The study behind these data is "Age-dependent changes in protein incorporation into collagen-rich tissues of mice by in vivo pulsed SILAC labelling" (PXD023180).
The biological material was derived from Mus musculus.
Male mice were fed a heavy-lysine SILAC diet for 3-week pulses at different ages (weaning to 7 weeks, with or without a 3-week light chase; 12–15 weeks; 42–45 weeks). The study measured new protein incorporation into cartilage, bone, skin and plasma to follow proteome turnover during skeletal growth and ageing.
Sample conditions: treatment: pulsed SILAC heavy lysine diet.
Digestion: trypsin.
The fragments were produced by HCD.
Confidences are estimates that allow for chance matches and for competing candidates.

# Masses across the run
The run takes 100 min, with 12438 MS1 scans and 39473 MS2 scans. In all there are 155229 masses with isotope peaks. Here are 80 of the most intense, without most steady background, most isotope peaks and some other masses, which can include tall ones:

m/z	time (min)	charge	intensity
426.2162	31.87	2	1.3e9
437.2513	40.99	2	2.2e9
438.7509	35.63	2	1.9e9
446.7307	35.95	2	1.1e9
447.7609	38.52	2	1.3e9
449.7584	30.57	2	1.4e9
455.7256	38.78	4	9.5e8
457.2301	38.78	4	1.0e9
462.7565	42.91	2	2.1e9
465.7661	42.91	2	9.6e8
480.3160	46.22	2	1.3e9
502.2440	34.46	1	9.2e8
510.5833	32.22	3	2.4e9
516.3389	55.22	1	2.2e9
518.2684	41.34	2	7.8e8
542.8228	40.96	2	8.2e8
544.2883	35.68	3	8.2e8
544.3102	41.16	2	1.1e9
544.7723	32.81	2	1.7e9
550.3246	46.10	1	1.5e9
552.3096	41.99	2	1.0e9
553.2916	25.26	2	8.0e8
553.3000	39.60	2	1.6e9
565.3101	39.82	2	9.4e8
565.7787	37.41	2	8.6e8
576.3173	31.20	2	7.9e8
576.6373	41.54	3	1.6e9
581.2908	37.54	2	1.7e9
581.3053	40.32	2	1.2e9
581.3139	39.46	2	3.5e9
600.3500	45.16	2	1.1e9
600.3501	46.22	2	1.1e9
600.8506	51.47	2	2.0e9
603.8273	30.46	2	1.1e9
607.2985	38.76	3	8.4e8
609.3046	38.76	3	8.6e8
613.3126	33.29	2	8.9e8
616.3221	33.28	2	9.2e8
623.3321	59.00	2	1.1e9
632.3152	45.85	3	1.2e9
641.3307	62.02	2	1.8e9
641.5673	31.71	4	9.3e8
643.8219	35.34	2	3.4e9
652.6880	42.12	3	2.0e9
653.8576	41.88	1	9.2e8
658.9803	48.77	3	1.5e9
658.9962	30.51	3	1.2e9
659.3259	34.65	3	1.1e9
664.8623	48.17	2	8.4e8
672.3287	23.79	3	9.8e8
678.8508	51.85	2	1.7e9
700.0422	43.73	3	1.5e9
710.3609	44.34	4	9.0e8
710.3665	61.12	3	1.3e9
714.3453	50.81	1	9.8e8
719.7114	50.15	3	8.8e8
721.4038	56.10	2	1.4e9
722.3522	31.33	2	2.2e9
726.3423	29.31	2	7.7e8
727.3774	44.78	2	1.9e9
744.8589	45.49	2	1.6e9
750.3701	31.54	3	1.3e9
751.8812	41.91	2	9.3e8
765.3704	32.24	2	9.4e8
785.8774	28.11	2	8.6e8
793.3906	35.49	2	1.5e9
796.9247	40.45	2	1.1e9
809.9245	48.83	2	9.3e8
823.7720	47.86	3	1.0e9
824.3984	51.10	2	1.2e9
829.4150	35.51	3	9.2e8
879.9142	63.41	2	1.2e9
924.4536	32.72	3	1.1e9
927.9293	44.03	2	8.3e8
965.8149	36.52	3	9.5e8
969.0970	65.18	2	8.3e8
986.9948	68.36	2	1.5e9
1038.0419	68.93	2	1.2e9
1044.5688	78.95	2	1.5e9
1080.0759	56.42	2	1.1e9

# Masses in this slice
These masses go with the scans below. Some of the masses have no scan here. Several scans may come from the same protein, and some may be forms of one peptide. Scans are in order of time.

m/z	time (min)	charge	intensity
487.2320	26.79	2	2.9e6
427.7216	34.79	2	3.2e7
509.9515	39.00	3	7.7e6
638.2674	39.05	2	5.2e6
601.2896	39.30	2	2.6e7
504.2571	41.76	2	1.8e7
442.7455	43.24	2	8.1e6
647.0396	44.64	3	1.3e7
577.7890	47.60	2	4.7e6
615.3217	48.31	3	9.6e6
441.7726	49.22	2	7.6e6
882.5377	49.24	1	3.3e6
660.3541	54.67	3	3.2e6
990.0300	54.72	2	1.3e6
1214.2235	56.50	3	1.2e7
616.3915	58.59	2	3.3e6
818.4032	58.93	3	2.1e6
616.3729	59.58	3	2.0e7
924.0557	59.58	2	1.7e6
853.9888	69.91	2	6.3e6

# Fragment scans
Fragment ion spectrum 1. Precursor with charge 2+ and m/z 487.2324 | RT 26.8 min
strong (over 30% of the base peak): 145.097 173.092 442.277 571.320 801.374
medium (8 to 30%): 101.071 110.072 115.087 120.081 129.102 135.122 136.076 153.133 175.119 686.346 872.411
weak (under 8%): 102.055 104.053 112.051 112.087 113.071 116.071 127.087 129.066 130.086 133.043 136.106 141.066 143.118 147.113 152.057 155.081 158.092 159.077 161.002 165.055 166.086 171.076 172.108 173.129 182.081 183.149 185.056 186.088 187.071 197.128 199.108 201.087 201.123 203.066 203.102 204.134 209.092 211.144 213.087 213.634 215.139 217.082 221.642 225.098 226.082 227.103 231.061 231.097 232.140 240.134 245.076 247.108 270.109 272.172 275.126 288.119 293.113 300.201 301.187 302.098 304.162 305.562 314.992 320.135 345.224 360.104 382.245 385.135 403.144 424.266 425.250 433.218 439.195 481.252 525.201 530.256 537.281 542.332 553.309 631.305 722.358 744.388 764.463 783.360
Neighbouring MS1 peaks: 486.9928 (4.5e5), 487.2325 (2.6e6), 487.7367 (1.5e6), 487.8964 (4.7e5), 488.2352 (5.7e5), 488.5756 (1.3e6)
Sequence: TADDEPLGR
Confidence in the match: 0.99
Peak identities: 175.119: y1, 232.140: y2, 345.224: y3, 442.277: y4, 221.642: y4++, 571.320: y5, 686.346: y6, 801.374: y7, 872.411: y8, 173.092: b2, 288.119: b3, 403.144: b4, 158.092: y1-NH3, 424.266: y4-H2O, 425.250: y4-NH3, 553.309: y5-H2O, 783.360: y7-H2O, 155.081: b2-H2O, 270.109: b3-H2O, 385.135: b4-H2O, 145.097: a2, 159.077: int AD-CO, 183.149: int PL-CO, 187.071: int AD, 199.108: int EP-CO, 203.066: int DD-CO, 209.092: int EP-H2O, 211.144: int PL, 217.082: int DE-CO, 227.103: int EP, 231.061: int DD, 245.076: int DE, 302.098: int ADD, 360.104: int DDE, 102.055: immonium E, 112.087: immonium R-NH3

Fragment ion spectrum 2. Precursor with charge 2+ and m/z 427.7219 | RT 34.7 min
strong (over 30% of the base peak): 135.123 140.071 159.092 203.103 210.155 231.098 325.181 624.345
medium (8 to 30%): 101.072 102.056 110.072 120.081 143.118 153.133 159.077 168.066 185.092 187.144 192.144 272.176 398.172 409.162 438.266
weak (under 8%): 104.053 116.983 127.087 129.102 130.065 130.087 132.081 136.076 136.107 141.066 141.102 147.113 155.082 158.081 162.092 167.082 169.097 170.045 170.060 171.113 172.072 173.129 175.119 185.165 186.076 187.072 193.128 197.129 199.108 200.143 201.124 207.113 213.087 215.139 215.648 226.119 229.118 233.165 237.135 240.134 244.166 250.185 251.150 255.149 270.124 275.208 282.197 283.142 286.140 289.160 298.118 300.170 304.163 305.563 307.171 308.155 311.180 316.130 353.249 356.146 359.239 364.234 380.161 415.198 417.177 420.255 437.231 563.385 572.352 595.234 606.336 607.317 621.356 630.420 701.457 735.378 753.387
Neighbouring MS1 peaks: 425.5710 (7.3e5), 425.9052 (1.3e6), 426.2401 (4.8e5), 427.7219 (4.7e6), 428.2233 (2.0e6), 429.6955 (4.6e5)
Sequence: TEWLDGK[Label:13C(6)]
Confidence in the match: 0.99
Peak identities: 153.133: y1, 210.155: y2, 325.181: y3, 438.266: y4, 624.345: y5, 753.387: y6, 231.098: b2, 417.177: b3, 135.123: y1-H2O, 136.107: y1-NH3, 192.144: y2-H2O, 193.128: y2-NH3, 307.171: y3-H2O, 308.155: y3-NH3, 420.255: y4-H2O, 606.336: y5-H2O, 607.317: y5-NH3, 304.163: y5-NH3++, 735.378: y6-H2O, 213.087: b2-H2O, 203.103: a2, 201.124: int LD-CO, 229.118: int LD, 272.176: int WL-CO, 286.140: int LDG, 298.118: int EW-H2O, 300.170: int WL, 316.130: int EW, 415.198: int WLD, 102.056: immonium E, 159.092: immonium W

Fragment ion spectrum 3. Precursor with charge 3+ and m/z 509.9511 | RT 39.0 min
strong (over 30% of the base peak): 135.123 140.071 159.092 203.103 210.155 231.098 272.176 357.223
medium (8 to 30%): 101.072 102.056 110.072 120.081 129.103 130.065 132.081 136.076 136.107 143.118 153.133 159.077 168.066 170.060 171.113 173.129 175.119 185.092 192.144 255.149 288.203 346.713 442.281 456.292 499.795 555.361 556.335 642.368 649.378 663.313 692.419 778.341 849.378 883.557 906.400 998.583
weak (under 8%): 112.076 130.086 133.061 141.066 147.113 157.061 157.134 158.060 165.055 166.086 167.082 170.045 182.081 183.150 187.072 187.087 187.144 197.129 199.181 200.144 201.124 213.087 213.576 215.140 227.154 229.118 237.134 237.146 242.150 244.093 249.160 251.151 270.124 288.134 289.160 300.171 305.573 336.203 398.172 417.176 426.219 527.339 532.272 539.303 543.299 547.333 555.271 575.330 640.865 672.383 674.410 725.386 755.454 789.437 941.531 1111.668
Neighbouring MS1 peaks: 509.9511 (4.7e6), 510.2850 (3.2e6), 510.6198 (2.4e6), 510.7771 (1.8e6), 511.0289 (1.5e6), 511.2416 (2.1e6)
Relative to scan 2, this peptide measures about 673.40 Da heavier. Shared peaks include that scan's b2, b3, y1 and y2. Moved by the same mass: scan 2's y3 to 998.583 (y9 here), y4 to 1111.668 (y10 here).
Sequence: TEWLDGK[Label:13C(6)]HVVFGK[Label:13C(6)]
Confidence in the match: 0.99
Peak identities: 153.133: y1, 210.155: y2, 357.223: y3, 456.292: y4, 555.361: y5, 692.419: y6, 346.713: y6++, 883.557: y8, 442.281: y8++, 998.583: y9, 499.795: y9++, 1111.668: y10, 556.335: y10++, 649.378: y11++, 231.098: b2, 417.176: b3, 135.123: y1-H2O, 136.107: y1-NH3, 192.144: y2-H2O, 547.333: y10-H2O++, 640.865: y11-NH3++, 213.087: b2-H2O, 203.103: a2, 201.124: int LD-CO, 229.118: int LD, 237.134: int HV, 272.176: int WL-CO, 300.171: int WL, 336.203: int HVV, 102.056: immonium E, 110.072: immonium H, 120.081: immonium F, 159.092: immonium W

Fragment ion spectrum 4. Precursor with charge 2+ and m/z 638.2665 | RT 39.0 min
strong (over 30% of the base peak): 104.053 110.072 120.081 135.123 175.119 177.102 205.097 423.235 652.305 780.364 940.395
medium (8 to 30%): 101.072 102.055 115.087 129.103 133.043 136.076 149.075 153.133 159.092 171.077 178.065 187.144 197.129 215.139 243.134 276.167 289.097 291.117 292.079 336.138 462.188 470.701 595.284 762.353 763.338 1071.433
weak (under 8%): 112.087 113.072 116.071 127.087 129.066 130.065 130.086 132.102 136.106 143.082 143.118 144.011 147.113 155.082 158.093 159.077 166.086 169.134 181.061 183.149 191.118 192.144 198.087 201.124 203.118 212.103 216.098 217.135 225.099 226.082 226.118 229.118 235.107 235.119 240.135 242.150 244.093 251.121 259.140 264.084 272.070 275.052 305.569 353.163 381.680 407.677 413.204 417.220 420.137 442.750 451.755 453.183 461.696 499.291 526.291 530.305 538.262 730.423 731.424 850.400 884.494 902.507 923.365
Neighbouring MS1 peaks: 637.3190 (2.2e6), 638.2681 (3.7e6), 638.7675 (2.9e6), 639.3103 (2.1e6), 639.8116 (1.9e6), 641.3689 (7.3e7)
Sequence: GFMC[Carbamidomethyl]QGGDFTR
Confidence in the match: 0.99
Peak identities: 175.119: y1, 276.167: y2, 423.235: y3, 538.262: y4, 595.284: y5, 652.305: y6, 780.364: y7, 940.395: y8, 470.701: y8++, 1071.433: y9, 205.097: b2, 336.138: b3, 158.093: y1-NH3, 259.140: y2-NH3, 762.353: y7-H2O, 763.338: y7-NH3, 381.680: y7-H2O++, 923.365: y8-NH3, 461.696: y8-H2O++, 462.188: y8-NH3++, 177.102: a2, 264.084: int MC[Carbamidomethyl]-CO, 289.097: int C[Carbamidomethyl]Q, 292.079: int MC[Carbamidomethyl], 420.137: int MC[Carbamidomethyl]Q, 101.072: immonium Q, 104.053: immonium M, 112.087: immonium R-NH3, 120.081: immonium F, 133.043: immonium C(cam)

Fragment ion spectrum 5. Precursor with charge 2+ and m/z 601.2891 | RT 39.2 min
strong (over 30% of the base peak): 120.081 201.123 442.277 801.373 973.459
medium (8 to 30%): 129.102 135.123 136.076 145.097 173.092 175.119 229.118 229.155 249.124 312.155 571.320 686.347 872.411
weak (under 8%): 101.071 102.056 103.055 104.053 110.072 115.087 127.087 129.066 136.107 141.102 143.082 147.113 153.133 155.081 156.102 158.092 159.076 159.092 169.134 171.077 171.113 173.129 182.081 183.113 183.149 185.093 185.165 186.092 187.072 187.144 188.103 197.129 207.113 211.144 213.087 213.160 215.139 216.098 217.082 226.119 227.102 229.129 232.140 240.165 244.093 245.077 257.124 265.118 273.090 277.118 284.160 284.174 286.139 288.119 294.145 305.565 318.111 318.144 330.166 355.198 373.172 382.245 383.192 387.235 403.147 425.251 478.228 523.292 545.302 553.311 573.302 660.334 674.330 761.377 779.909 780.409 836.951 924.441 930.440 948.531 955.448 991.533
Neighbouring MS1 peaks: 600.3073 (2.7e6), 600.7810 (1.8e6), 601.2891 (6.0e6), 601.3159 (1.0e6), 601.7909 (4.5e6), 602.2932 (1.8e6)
Against scan 1, the neutral mass is about 228.11 Da heavier. Recurring here: scan 1's y1, y2, y4, y5, y6, y7 and y8.
Sequence: DITADDEPLGR
Confidence in the match: 0.99
Peak identities: 175.119: y1, 232.140: y2, 442.277: y4, 571.320: y5, 686.347: y6, 801.373: y7, 872.411: y8, 973.459: y9, 229.118: b2, 330.166: b3, 158.092: y1-NH3, 425.251: y4-NH3, 553.311: y5-H2O, 955.448: y9-H2O, 478.228: y9-H2O++, 312.155: b3-H2O, 383.192: b4-H2O, 201.123: a2, 145.097: int TA-CO, 155.081: int TA-H2O, 159.076: int AD-CO, 171.113: int LG, 173.092: int TA, 183.149: int PL-CO, 187.072: int AD, 187.144: int IT-CO, 197.129: int IT-H2O, 211.144: int PL, 215.139: int IT, 217.082: int DE-CO, 227.102: int EP, 245.077: int DE, 288.119: int TAD, 403.147: int TADD, 102.056: immonium E

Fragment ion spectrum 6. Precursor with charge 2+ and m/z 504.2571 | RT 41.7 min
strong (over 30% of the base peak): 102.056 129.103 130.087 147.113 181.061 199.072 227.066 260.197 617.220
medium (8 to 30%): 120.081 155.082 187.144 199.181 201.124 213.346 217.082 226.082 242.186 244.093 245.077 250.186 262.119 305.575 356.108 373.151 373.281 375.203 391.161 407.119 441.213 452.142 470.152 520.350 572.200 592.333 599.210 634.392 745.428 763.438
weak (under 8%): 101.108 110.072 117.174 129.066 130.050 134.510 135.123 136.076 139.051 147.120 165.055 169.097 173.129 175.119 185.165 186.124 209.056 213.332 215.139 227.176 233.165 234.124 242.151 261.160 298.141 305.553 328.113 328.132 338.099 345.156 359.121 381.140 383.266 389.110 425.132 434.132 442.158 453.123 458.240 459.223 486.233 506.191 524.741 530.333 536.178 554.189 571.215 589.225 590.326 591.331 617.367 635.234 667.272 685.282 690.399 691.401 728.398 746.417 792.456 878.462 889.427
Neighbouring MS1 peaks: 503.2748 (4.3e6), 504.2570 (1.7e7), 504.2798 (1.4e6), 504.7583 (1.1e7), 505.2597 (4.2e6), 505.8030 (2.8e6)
Sequence: EDENFILK
Confidence in the match: 0.99
Peak identities: 147.113: y1, 260.197: y2, 373.281: y3, 520.350: y4, 634.392: y5, 763.438: y6, 878.462: y7, 245.077: b2, 635.234: b5, 129.103: y1-H2O, 130.087: y1-NH3, 242.186: y2-H2O, 617.367: y5-NH3, 745.428: y6-H2O, 227.066: b2-H2O, 356.108: b3-H2O, 470.152: b4-H2O, 617.220: b5-H2O, 102.056: a1, 217.082: a2, 199.181: int IL-CO, 226.082: int EN-H2O, 227.176: int IL, 233.165: int FI-CO, 234.124: int NF-CO, 244.093: int EN, 261.160: int FI, 262.119: int NF, 359.121: int DEN, 373.151: int ENF-H2O, 375.203: int NFI, 391.161: int ENF, 506.191: int DENF, 101.108: immonium K, 120.081: immonium F

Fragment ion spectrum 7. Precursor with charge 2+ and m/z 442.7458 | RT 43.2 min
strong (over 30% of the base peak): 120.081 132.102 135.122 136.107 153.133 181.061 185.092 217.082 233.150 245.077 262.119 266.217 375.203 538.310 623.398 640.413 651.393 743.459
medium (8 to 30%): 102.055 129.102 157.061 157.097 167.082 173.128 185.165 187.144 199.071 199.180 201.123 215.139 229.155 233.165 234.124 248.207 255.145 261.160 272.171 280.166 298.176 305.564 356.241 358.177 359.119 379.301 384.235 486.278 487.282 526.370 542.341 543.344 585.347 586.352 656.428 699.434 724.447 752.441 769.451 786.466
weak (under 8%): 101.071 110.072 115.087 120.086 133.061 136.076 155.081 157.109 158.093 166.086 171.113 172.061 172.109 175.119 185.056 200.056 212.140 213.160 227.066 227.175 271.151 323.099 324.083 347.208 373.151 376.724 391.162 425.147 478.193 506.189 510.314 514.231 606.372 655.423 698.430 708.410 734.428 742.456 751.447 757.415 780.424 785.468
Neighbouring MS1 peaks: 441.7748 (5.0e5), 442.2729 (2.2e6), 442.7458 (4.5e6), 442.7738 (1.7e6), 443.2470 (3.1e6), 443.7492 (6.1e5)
Sequence: DENFILK[Label:13C(6)]
Confidence in the match: 0.99
Peak identities: 153.133: y1, 266.217: y2, 379.301: y3, 526.370: y4, 640.413: y5, 769.451: y6, 245.077: b2, 359.119: b3, 506.189: b4, 135.122: y1-H2O, 136.107: y1-NH3, 248.207: y2-H2O, 751.447: y6-H2O, 227.066: b2-H2O, 217.082: a2, 478.193: a4, 373.151: int ENF-H2O, 375.203: int NFI, 391.162: int ENF, 102.055: immonium E, 120.081: immonium F

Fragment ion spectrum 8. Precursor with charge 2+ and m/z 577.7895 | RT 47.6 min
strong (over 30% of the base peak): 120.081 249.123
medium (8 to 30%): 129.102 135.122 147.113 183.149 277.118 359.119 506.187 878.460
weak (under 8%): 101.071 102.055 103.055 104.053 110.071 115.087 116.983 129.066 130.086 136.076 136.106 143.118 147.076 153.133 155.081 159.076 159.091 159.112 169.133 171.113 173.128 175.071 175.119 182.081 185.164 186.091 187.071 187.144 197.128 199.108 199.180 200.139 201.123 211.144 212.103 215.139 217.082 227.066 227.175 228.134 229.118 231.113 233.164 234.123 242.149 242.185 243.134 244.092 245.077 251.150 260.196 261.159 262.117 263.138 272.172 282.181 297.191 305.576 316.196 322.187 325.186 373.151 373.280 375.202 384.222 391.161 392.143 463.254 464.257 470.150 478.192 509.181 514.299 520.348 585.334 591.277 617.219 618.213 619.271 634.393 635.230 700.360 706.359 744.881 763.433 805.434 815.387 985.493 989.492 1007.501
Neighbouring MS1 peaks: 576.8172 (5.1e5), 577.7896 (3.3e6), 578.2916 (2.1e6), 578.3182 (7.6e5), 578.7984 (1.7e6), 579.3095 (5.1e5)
Against scan 6, the neutral mass is about 147.06 Da heavier. Recurring here: scan 6's y1, y2, y3, y4, y5, y6 and y7. Moved by the same mass: that scan's b2 to 392.143 (b3 here).
Sequence: FEDENFILK
Confidence in the match: 0.99
Peak identities: 147.113: y1, 260.196: y2, 373.280: y3, 520.348: y4, 634.393: y5, 763.433: y6, 878.460: y7, 1007.501: y8, 277.118: b2, 392.143: b3, 635.230: b5, 129.102: y1-H2O, 130.086: y1-NH3, 242.185: y2-H2O, 989.492: y8-H2O, 617.219: b5-H2O, 249.123: a2, 199.180: int IL-CO, 217.082: int ED-CO, 227.066: int ED-H2O, 227.175: int IL, 233.164: int FI-CO, 234.123: int NF-CO, 244.092: int EN, 245.077: int ED, 261.159: int FI, 262.117: int NF, 359.119: int DEN, 373.151: int ENF-H2O, 375.202: int NFI, 391.161: int ENF, 506.187: int DENF, 102.055: immonium E, 120.081: immonium F

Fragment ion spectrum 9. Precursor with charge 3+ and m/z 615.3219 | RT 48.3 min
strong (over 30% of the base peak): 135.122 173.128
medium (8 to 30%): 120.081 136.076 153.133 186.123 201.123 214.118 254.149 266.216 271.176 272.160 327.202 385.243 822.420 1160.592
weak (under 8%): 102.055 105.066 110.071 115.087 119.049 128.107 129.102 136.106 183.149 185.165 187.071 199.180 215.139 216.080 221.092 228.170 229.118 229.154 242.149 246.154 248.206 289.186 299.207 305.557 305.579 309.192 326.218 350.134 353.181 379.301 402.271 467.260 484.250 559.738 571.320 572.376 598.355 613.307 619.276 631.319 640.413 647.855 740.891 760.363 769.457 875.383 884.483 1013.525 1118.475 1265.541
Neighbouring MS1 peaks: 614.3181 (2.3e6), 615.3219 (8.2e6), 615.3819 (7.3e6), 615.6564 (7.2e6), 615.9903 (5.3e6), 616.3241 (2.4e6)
Against scan 7, this peptide measures about 959.47 Da heavier. Recurring here: that scan's y1, y2, y3, y5 and y6.
Sequence: SIYGEK[Label:13C(6)]FEDENFILK[Label:13C(6)]
Confidence in the match: 0.99
Peak identities: 153.133: y1, 266.216: y2, 379.301: y3, 640.413: y5, 769.457: y6, 884.483: y7, 1013.525: y8, 1160.592: y9, 647.855: y10++, 740.891: y12++, 822.420: y13++, 201.123: b2, 135.122: y1-H2O, 136.106: y1-NH3, 248.206: y2-H2O, 173.128: a2, 187.071: int GE, 221.092: int YG, 350.134: int YGE, 484.250: int YGEK[Label:13C(6)], 102.055: immonium E, 120.081: immonium F, 136.076: immonium Y

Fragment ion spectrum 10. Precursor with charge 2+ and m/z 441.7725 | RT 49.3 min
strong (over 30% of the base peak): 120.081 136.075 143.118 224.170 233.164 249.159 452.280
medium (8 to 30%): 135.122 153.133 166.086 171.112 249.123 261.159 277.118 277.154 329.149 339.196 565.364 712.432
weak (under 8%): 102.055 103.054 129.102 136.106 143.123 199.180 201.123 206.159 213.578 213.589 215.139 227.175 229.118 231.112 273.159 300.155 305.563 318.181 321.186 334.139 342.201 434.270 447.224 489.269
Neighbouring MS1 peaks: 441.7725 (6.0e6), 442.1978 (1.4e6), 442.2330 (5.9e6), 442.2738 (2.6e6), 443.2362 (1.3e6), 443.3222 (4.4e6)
Sequence: GLFIIDAK[Label:13C(6)]
Confidence in the match: 0.99
Peak identities: 153.133: y1, 224.170: y2, 339.196: y3, 452.280: y4, 565.364: y5, 712.432: y6, 171.112: b2, 318.181: b3, 135.122: y1-H2O, 136.106: y1-NH3, 206.159: y2-H2O, 321.186: y3-H2O, 434.270: y4-H2O, 143.118: a2, 199.180: int II-CO, 201.123: int ID-CO, 227.175: int II, 229.118: int ID, 233.164: int LF-CO, 261.159: int LF, 300.155: int IDA, 342.201: int IID, 489.269: int FIID, 120.081: immonium F

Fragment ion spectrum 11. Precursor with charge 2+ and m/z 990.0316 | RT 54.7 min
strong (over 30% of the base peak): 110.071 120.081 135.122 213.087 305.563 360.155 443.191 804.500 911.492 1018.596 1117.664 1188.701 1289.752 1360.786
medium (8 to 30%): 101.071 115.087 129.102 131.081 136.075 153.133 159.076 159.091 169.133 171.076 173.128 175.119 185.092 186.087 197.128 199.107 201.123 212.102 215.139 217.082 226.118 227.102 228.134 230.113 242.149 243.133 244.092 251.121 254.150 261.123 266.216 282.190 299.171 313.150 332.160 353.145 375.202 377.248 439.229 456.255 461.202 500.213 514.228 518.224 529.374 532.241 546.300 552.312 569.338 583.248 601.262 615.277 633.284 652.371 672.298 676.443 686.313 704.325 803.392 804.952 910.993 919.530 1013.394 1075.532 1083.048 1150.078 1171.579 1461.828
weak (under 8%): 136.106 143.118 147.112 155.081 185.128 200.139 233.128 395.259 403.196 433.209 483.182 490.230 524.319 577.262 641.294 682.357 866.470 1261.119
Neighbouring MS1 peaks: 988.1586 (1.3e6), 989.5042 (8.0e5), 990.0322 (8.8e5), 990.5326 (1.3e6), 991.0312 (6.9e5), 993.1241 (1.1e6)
Sequence: SAPDFTATAVVDGAFK[Label:13C(6)]EIK[Label:13C(6)]
Confidence in the match: 0.99
Peak identities: 153.133: y1, 266.216: y2, 395.259: y3, 529.374: y4, 676.443: y5, 804.500: y7, 919.530: y8, 1018.596: y9, 1117.664: y10, 1188.701: y11, 1289.752: y12, 1360.786: y13, 1461.828: y14, 804.952: y15++, 910.993: y17++, 159.076: b2, 518.224: b5, 135.122: y1-H2O, 136.106: y1-NH3, 377.248: y3-H2O, 353.145: b4-H2O, 500.213: b5-H2O, 601.262: b6-H2O, 672.298: b7-H2O, 131.081: a2, 228.134: a3, 490.230: a5, 244.092: int DGA, 360.155: int PDF, 461.202: int PDFT, 524.319: int FK[Label:13C(6)]EI, 532.241: int PDFTA, 633.284: int PDFTAT, 120.081: immonium F, 911.492: y17++ iso1

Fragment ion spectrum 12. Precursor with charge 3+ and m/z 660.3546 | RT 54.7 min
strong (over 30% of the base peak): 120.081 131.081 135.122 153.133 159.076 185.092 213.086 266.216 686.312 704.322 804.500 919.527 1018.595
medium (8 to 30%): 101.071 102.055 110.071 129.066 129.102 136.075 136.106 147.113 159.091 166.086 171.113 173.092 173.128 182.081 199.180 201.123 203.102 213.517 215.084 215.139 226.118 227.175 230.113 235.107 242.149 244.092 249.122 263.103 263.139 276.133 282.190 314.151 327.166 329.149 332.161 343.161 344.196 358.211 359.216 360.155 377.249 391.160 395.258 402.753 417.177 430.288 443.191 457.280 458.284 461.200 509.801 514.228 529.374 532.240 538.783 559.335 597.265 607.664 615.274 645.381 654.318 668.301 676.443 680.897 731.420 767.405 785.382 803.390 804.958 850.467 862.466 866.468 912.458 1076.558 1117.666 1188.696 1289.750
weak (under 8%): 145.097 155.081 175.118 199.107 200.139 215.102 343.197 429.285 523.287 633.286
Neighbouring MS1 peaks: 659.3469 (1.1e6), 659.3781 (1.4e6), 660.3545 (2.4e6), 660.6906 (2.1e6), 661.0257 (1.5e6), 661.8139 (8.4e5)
The same neutral mass as scan 11, at another charge and at about the same time. Shared peaks include scan 11's y5, y7, y8, y9, y10, y11, y12 and y15++.
Sequence: SAPDFTATAVVDGAFK[Label:13C(6)]EIK[Label:13C(6)]
Confidence in the match: 0.99
Peak identities: 153.133: y1, 266.216: y2, 395.258: y3, 529.374: y4, 676.443: y5, 804.500: y7, 402.753: y7++, 919.527: y8, 1018.595: y9, 509.801: y9++, 1117.666: y10, 559.335: y10++, 1188.696: y11, 1289.750: y12, 645.381: y12++, 680.897: y13++, 731.420: y14++, 804.958: y15++, 862.466: y16++, 607.664: y17+++, 159.076: b2, 135.122: y1-H2O, 136.106: y1-NH3, 377.249: y3-H2O, 131.081: a2, 244.092: int DGA, 276.133: int GAF, 343.161: int VDGA, 343.197: int ATAV, 360.155: int PDF, 391.160: int DGAF, 461.200: int PDFT, 532.240: int PDFTA, 633.286: int PDFTAT, 102.055: immonium E, 120.081: immonium F

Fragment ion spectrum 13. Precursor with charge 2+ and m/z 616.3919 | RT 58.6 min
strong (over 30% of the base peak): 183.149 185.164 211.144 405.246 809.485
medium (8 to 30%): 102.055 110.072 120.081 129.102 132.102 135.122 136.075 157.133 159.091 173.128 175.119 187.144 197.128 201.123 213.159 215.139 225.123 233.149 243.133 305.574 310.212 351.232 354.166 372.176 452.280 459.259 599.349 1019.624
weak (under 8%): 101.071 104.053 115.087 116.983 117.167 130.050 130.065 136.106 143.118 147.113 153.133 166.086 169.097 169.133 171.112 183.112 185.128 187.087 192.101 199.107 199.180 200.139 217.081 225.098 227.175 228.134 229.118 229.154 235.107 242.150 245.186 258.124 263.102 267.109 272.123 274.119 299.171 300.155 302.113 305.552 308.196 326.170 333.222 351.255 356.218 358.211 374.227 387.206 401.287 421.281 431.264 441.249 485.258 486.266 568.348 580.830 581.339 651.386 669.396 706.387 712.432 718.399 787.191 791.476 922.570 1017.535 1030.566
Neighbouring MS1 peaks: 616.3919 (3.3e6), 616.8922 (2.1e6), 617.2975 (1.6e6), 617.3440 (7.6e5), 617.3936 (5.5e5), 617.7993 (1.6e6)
Sequence: VLPLPIFTPTK[Label:13C(6)]
Confidence in the match: 0.99
Peak identities: 153.133: y1, 351.232: y3, 452.280: y4, 599.349: y5, 712.432: y6, 809.485: y7, 405.246: y7++, 922.570: y8, 1019.624: y9, 213.159: b2, 310.212: b3, 135.122: y1-H2O, 136.106: y1-NH3, 333.222: y3-H2O, 581.339: y5-H2O, 791.476: y7-H2O, 185.164: a2, 300.155: int TPT, 308.196: int PLP, 358.211: int PIF, 421.281: int LPLP, 459.259: int PIFT, 568.348: int PLPIF, 669.396: int PLPIFT, 120.081: immonium F

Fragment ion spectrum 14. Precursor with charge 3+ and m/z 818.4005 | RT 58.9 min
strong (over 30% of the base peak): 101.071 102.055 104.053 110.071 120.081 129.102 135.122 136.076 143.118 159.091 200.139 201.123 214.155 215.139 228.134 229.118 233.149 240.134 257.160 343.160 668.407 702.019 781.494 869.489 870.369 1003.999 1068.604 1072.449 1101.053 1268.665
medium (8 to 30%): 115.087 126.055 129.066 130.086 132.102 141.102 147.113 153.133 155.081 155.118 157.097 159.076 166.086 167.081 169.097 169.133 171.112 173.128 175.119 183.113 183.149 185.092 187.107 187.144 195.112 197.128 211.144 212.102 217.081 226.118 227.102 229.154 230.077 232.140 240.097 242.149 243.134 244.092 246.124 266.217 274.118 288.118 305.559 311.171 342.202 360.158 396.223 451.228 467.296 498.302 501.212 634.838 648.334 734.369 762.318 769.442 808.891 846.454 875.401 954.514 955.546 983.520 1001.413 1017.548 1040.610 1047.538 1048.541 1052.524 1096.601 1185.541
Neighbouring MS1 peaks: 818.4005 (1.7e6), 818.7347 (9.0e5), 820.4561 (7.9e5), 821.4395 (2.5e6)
Sequence: HNLFEDNMALPSESVSSLTDLK[Label:13C(6)]
Confidence in the match: 0.75
Alternatives: anything else [0.25]
Peak identities: 153.133: y1, 266.217: y2, 769.442: y7, 955.546: y9, 1268.665: y12, 634.838: y12++, 870.369: b7, 1001.413: b8, 501.212: b8++, 1072.449: b9, 1185.541: b10, 135.122: y1-H2O, 102.055: immonium E, 104.053: immonium M, 110.071: immonium H, 120.081: immonium F

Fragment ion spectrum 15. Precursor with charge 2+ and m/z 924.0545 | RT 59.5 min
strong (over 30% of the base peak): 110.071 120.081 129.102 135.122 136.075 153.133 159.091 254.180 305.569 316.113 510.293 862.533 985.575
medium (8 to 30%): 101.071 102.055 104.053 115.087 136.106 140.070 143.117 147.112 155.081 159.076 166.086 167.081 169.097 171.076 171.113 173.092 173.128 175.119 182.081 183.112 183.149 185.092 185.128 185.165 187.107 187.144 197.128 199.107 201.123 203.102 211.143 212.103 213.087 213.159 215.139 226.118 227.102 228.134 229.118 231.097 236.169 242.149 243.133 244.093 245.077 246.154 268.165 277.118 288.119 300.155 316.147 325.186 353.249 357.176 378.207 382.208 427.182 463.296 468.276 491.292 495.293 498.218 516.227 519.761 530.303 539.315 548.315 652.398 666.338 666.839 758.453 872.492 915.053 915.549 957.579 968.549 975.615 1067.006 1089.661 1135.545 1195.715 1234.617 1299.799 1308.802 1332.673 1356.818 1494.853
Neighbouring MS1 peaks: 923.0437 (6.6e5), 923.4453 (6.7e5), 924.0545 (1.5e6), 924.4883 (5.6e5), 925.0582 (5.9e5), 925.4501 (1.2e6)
Sequence: K[Label:13C(6)]EGGLGPLNIPLLADVTK[Label:13C(6)]
Confidence in the match: 0.99
Peak identities: 153.133: y1, 254.180: y2, 353.249: y3, 468.276: y4, 539.315: y5, 652.398: y6, 862.533: y8, 975.615: y9, 1089.661: y10, 1299.799: y12, 1356.818: y13, 378.207: b4, 491.292: b5, 548.315: b6, 758.453: b8, 872.492: b9, 985.575: b10, 1195.715: b12, 1308.802: b13, 1494.853: b15, 135.122: y1-H2O, 136.106: y1-NH3, 246.154: b2-H2O, 530.303: b6-H2O, 968.549: b10-NH3, 236.169: a2, 463.296: a5, 957.579: a10, 915.053: prec-H2O++, 915.549: prec-NH3++, 228.134: int GGL, 244.093: int EGG, 268.165: int LGP, 300.155: int LAD, 316.147: int DVT, 325.186: int PLN, 357.176: int EGGL, 382.208: int GPLN, 510.293: int PLLAD, 102.055: immonium E

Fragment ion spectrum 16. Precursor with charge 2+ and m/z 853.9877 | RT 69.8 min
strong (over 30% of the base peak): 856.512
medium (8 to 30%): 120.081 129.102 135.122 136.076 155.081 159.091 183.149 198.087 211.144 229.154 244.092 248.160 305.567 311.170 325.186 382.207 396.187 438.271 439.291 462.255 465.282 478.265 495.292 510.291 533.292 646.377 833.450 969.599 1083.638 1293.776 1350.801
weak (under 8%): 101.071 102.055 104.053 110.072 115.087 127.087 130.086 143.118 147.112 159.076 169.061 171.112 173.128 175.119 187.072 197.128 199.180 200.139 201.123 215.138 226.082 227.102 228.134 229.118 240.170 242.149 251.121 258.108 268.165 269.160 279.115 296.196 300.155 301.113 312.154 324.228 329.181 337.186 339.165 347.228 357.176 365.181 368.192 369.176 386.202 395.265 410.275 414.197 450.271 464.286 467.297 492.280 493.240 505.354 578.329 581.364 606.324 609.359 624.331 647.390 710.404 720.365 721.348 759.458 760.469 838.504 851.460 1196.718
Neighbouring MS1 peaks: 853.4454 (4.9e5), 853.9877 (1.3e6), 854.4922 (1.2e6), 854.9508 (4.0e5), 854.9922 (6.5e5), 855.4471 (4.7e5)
Sequence: EGGLGPLNIPLLADVTK
Confidence in the match: 0.99
Peak identities: 147.112: y1, 248.160: y2, 347.228: y3, 462.255: y4, 533.292: y5, 646.377: y6, 759.458: y7, 856.512: y8, 969.599: y9, 1083.638: y10, 1196.718: y11, 1293.776: y12, 647.390: y12++, 1350.801: y13, 187.072: b2, 244.092: b3, 357.176: b4, 414.197: b5, 624.331: b7, 851.460: b9, 129.102: y1-H2O, 130.086: y1-NH3, 838.504: y8-H2O, 169.061: b2-H2O, 226.082: b3-H2O, 339.165: b4-H2O, 396.187: b5-H2O, 493.240: b6-H2O, 606.324: b7-H2O, 720.365: b8-H2O, 721.348: b8-NH3, 833.450: b9-H2O, 102.055: a1, 159.076: a2, 329.181: a4, 386.202: a5, 127.087: int GP-CO, 143.118: int GL-CO, 155.081: int GP, 171.112: int GL, 173.128: int VT-CO, 183.149: int PL-CO, 200.139: int LN-CO, 201.123: int VT, 211.144: int PL, 228.134: int LN, 268.165: int LGP, 300.155: int LAD, 324.228: int IPL, 325.186: int PLN, 382.207: int GPLN, 395.265: int PLLA, 438.271: int PLNI, 510.291: int PLLAD, 609.359: int PLLADV

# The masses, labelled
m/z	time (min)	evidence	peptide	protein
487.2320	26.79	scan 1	TADDEPLGR	Ppia
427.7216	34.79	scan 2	TEWLDGK[Label:13C(6)]	Ppia
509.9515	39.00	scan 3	TEWLDGK[Label:13C(6)]HVVFGK[Label:13C(6)]	Ppia
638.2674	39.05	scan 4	GFMC[Carbamidomethyl]QGGDFTR	Ppia
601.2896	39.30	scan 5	DITADDEPLGR	Ppia
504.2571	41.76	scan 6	EDENFILK	Ppia
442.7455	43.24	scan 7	DENFILK[Label:13C(6)]	Ppia (or a close relative)
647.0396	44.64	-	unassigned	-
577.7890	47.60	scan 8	FEDENFILK	Ppia
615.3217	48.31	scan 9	SIYGEK[Label:13C(6)]FEDENFILK[Label:13C(6)]	Ppia
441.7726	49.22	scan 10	GLFIIDAK[Label:13C(6)]	Prdx2
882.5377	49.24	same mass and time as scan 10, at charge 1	GLFIIDAK[Label:13C(6)]	Prdx2
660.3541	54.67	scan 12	SAPDFTATAVVDGAFK[Label:13C(6)]EIK[Label:13C(6)]	Prdx2
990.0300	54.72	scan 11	SAPDFTATAVVDGAFK[Label:13C(6)]EIK[Label:13C(6)]	Prdx2
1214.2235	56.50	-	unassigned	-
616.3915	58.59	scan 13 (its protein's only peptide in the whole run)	VLPLPIFTPTK[Label:13C(6)]	Tcap (rests on one peptide)
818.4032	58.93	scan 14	HNLFEDNMALPSESVSSLTDLK[Label:13C(6)] (uncertain)	Niban1, if the peptide is right
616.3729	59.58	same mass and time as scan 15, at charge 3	K[Label:13C(6)]EGGLGPLNIPLLADVTK[Label:13C(6)]	Prdx2
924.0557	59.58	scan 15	K[Label:13C(6)]EGGLGPLNIPLLADVTK[Label:13C(6)]	Prdx2
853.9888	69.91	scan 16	EGGLGPLNIPLLADVTK	Prdx2

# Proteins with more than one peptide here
- Scans 1, 2, 3, 4, 5, 6, 7, 8 and 9: 9 peptides of Peptidyl-prolyl cis-trans isomerase A (Ppia, P17742). These scans cover residues 9-19, 59-69, 77-91 and 119-131 of its 164 residues. 1 of the peptides could also come from a close relative.
- Scans 10, 11, 12, 15 and 16: 4 peptides of Peroxiredoxin-2 (Prdx2, Q61171). These scans cover residues 11-29, 92-109 and 128-135 of its 198 residues.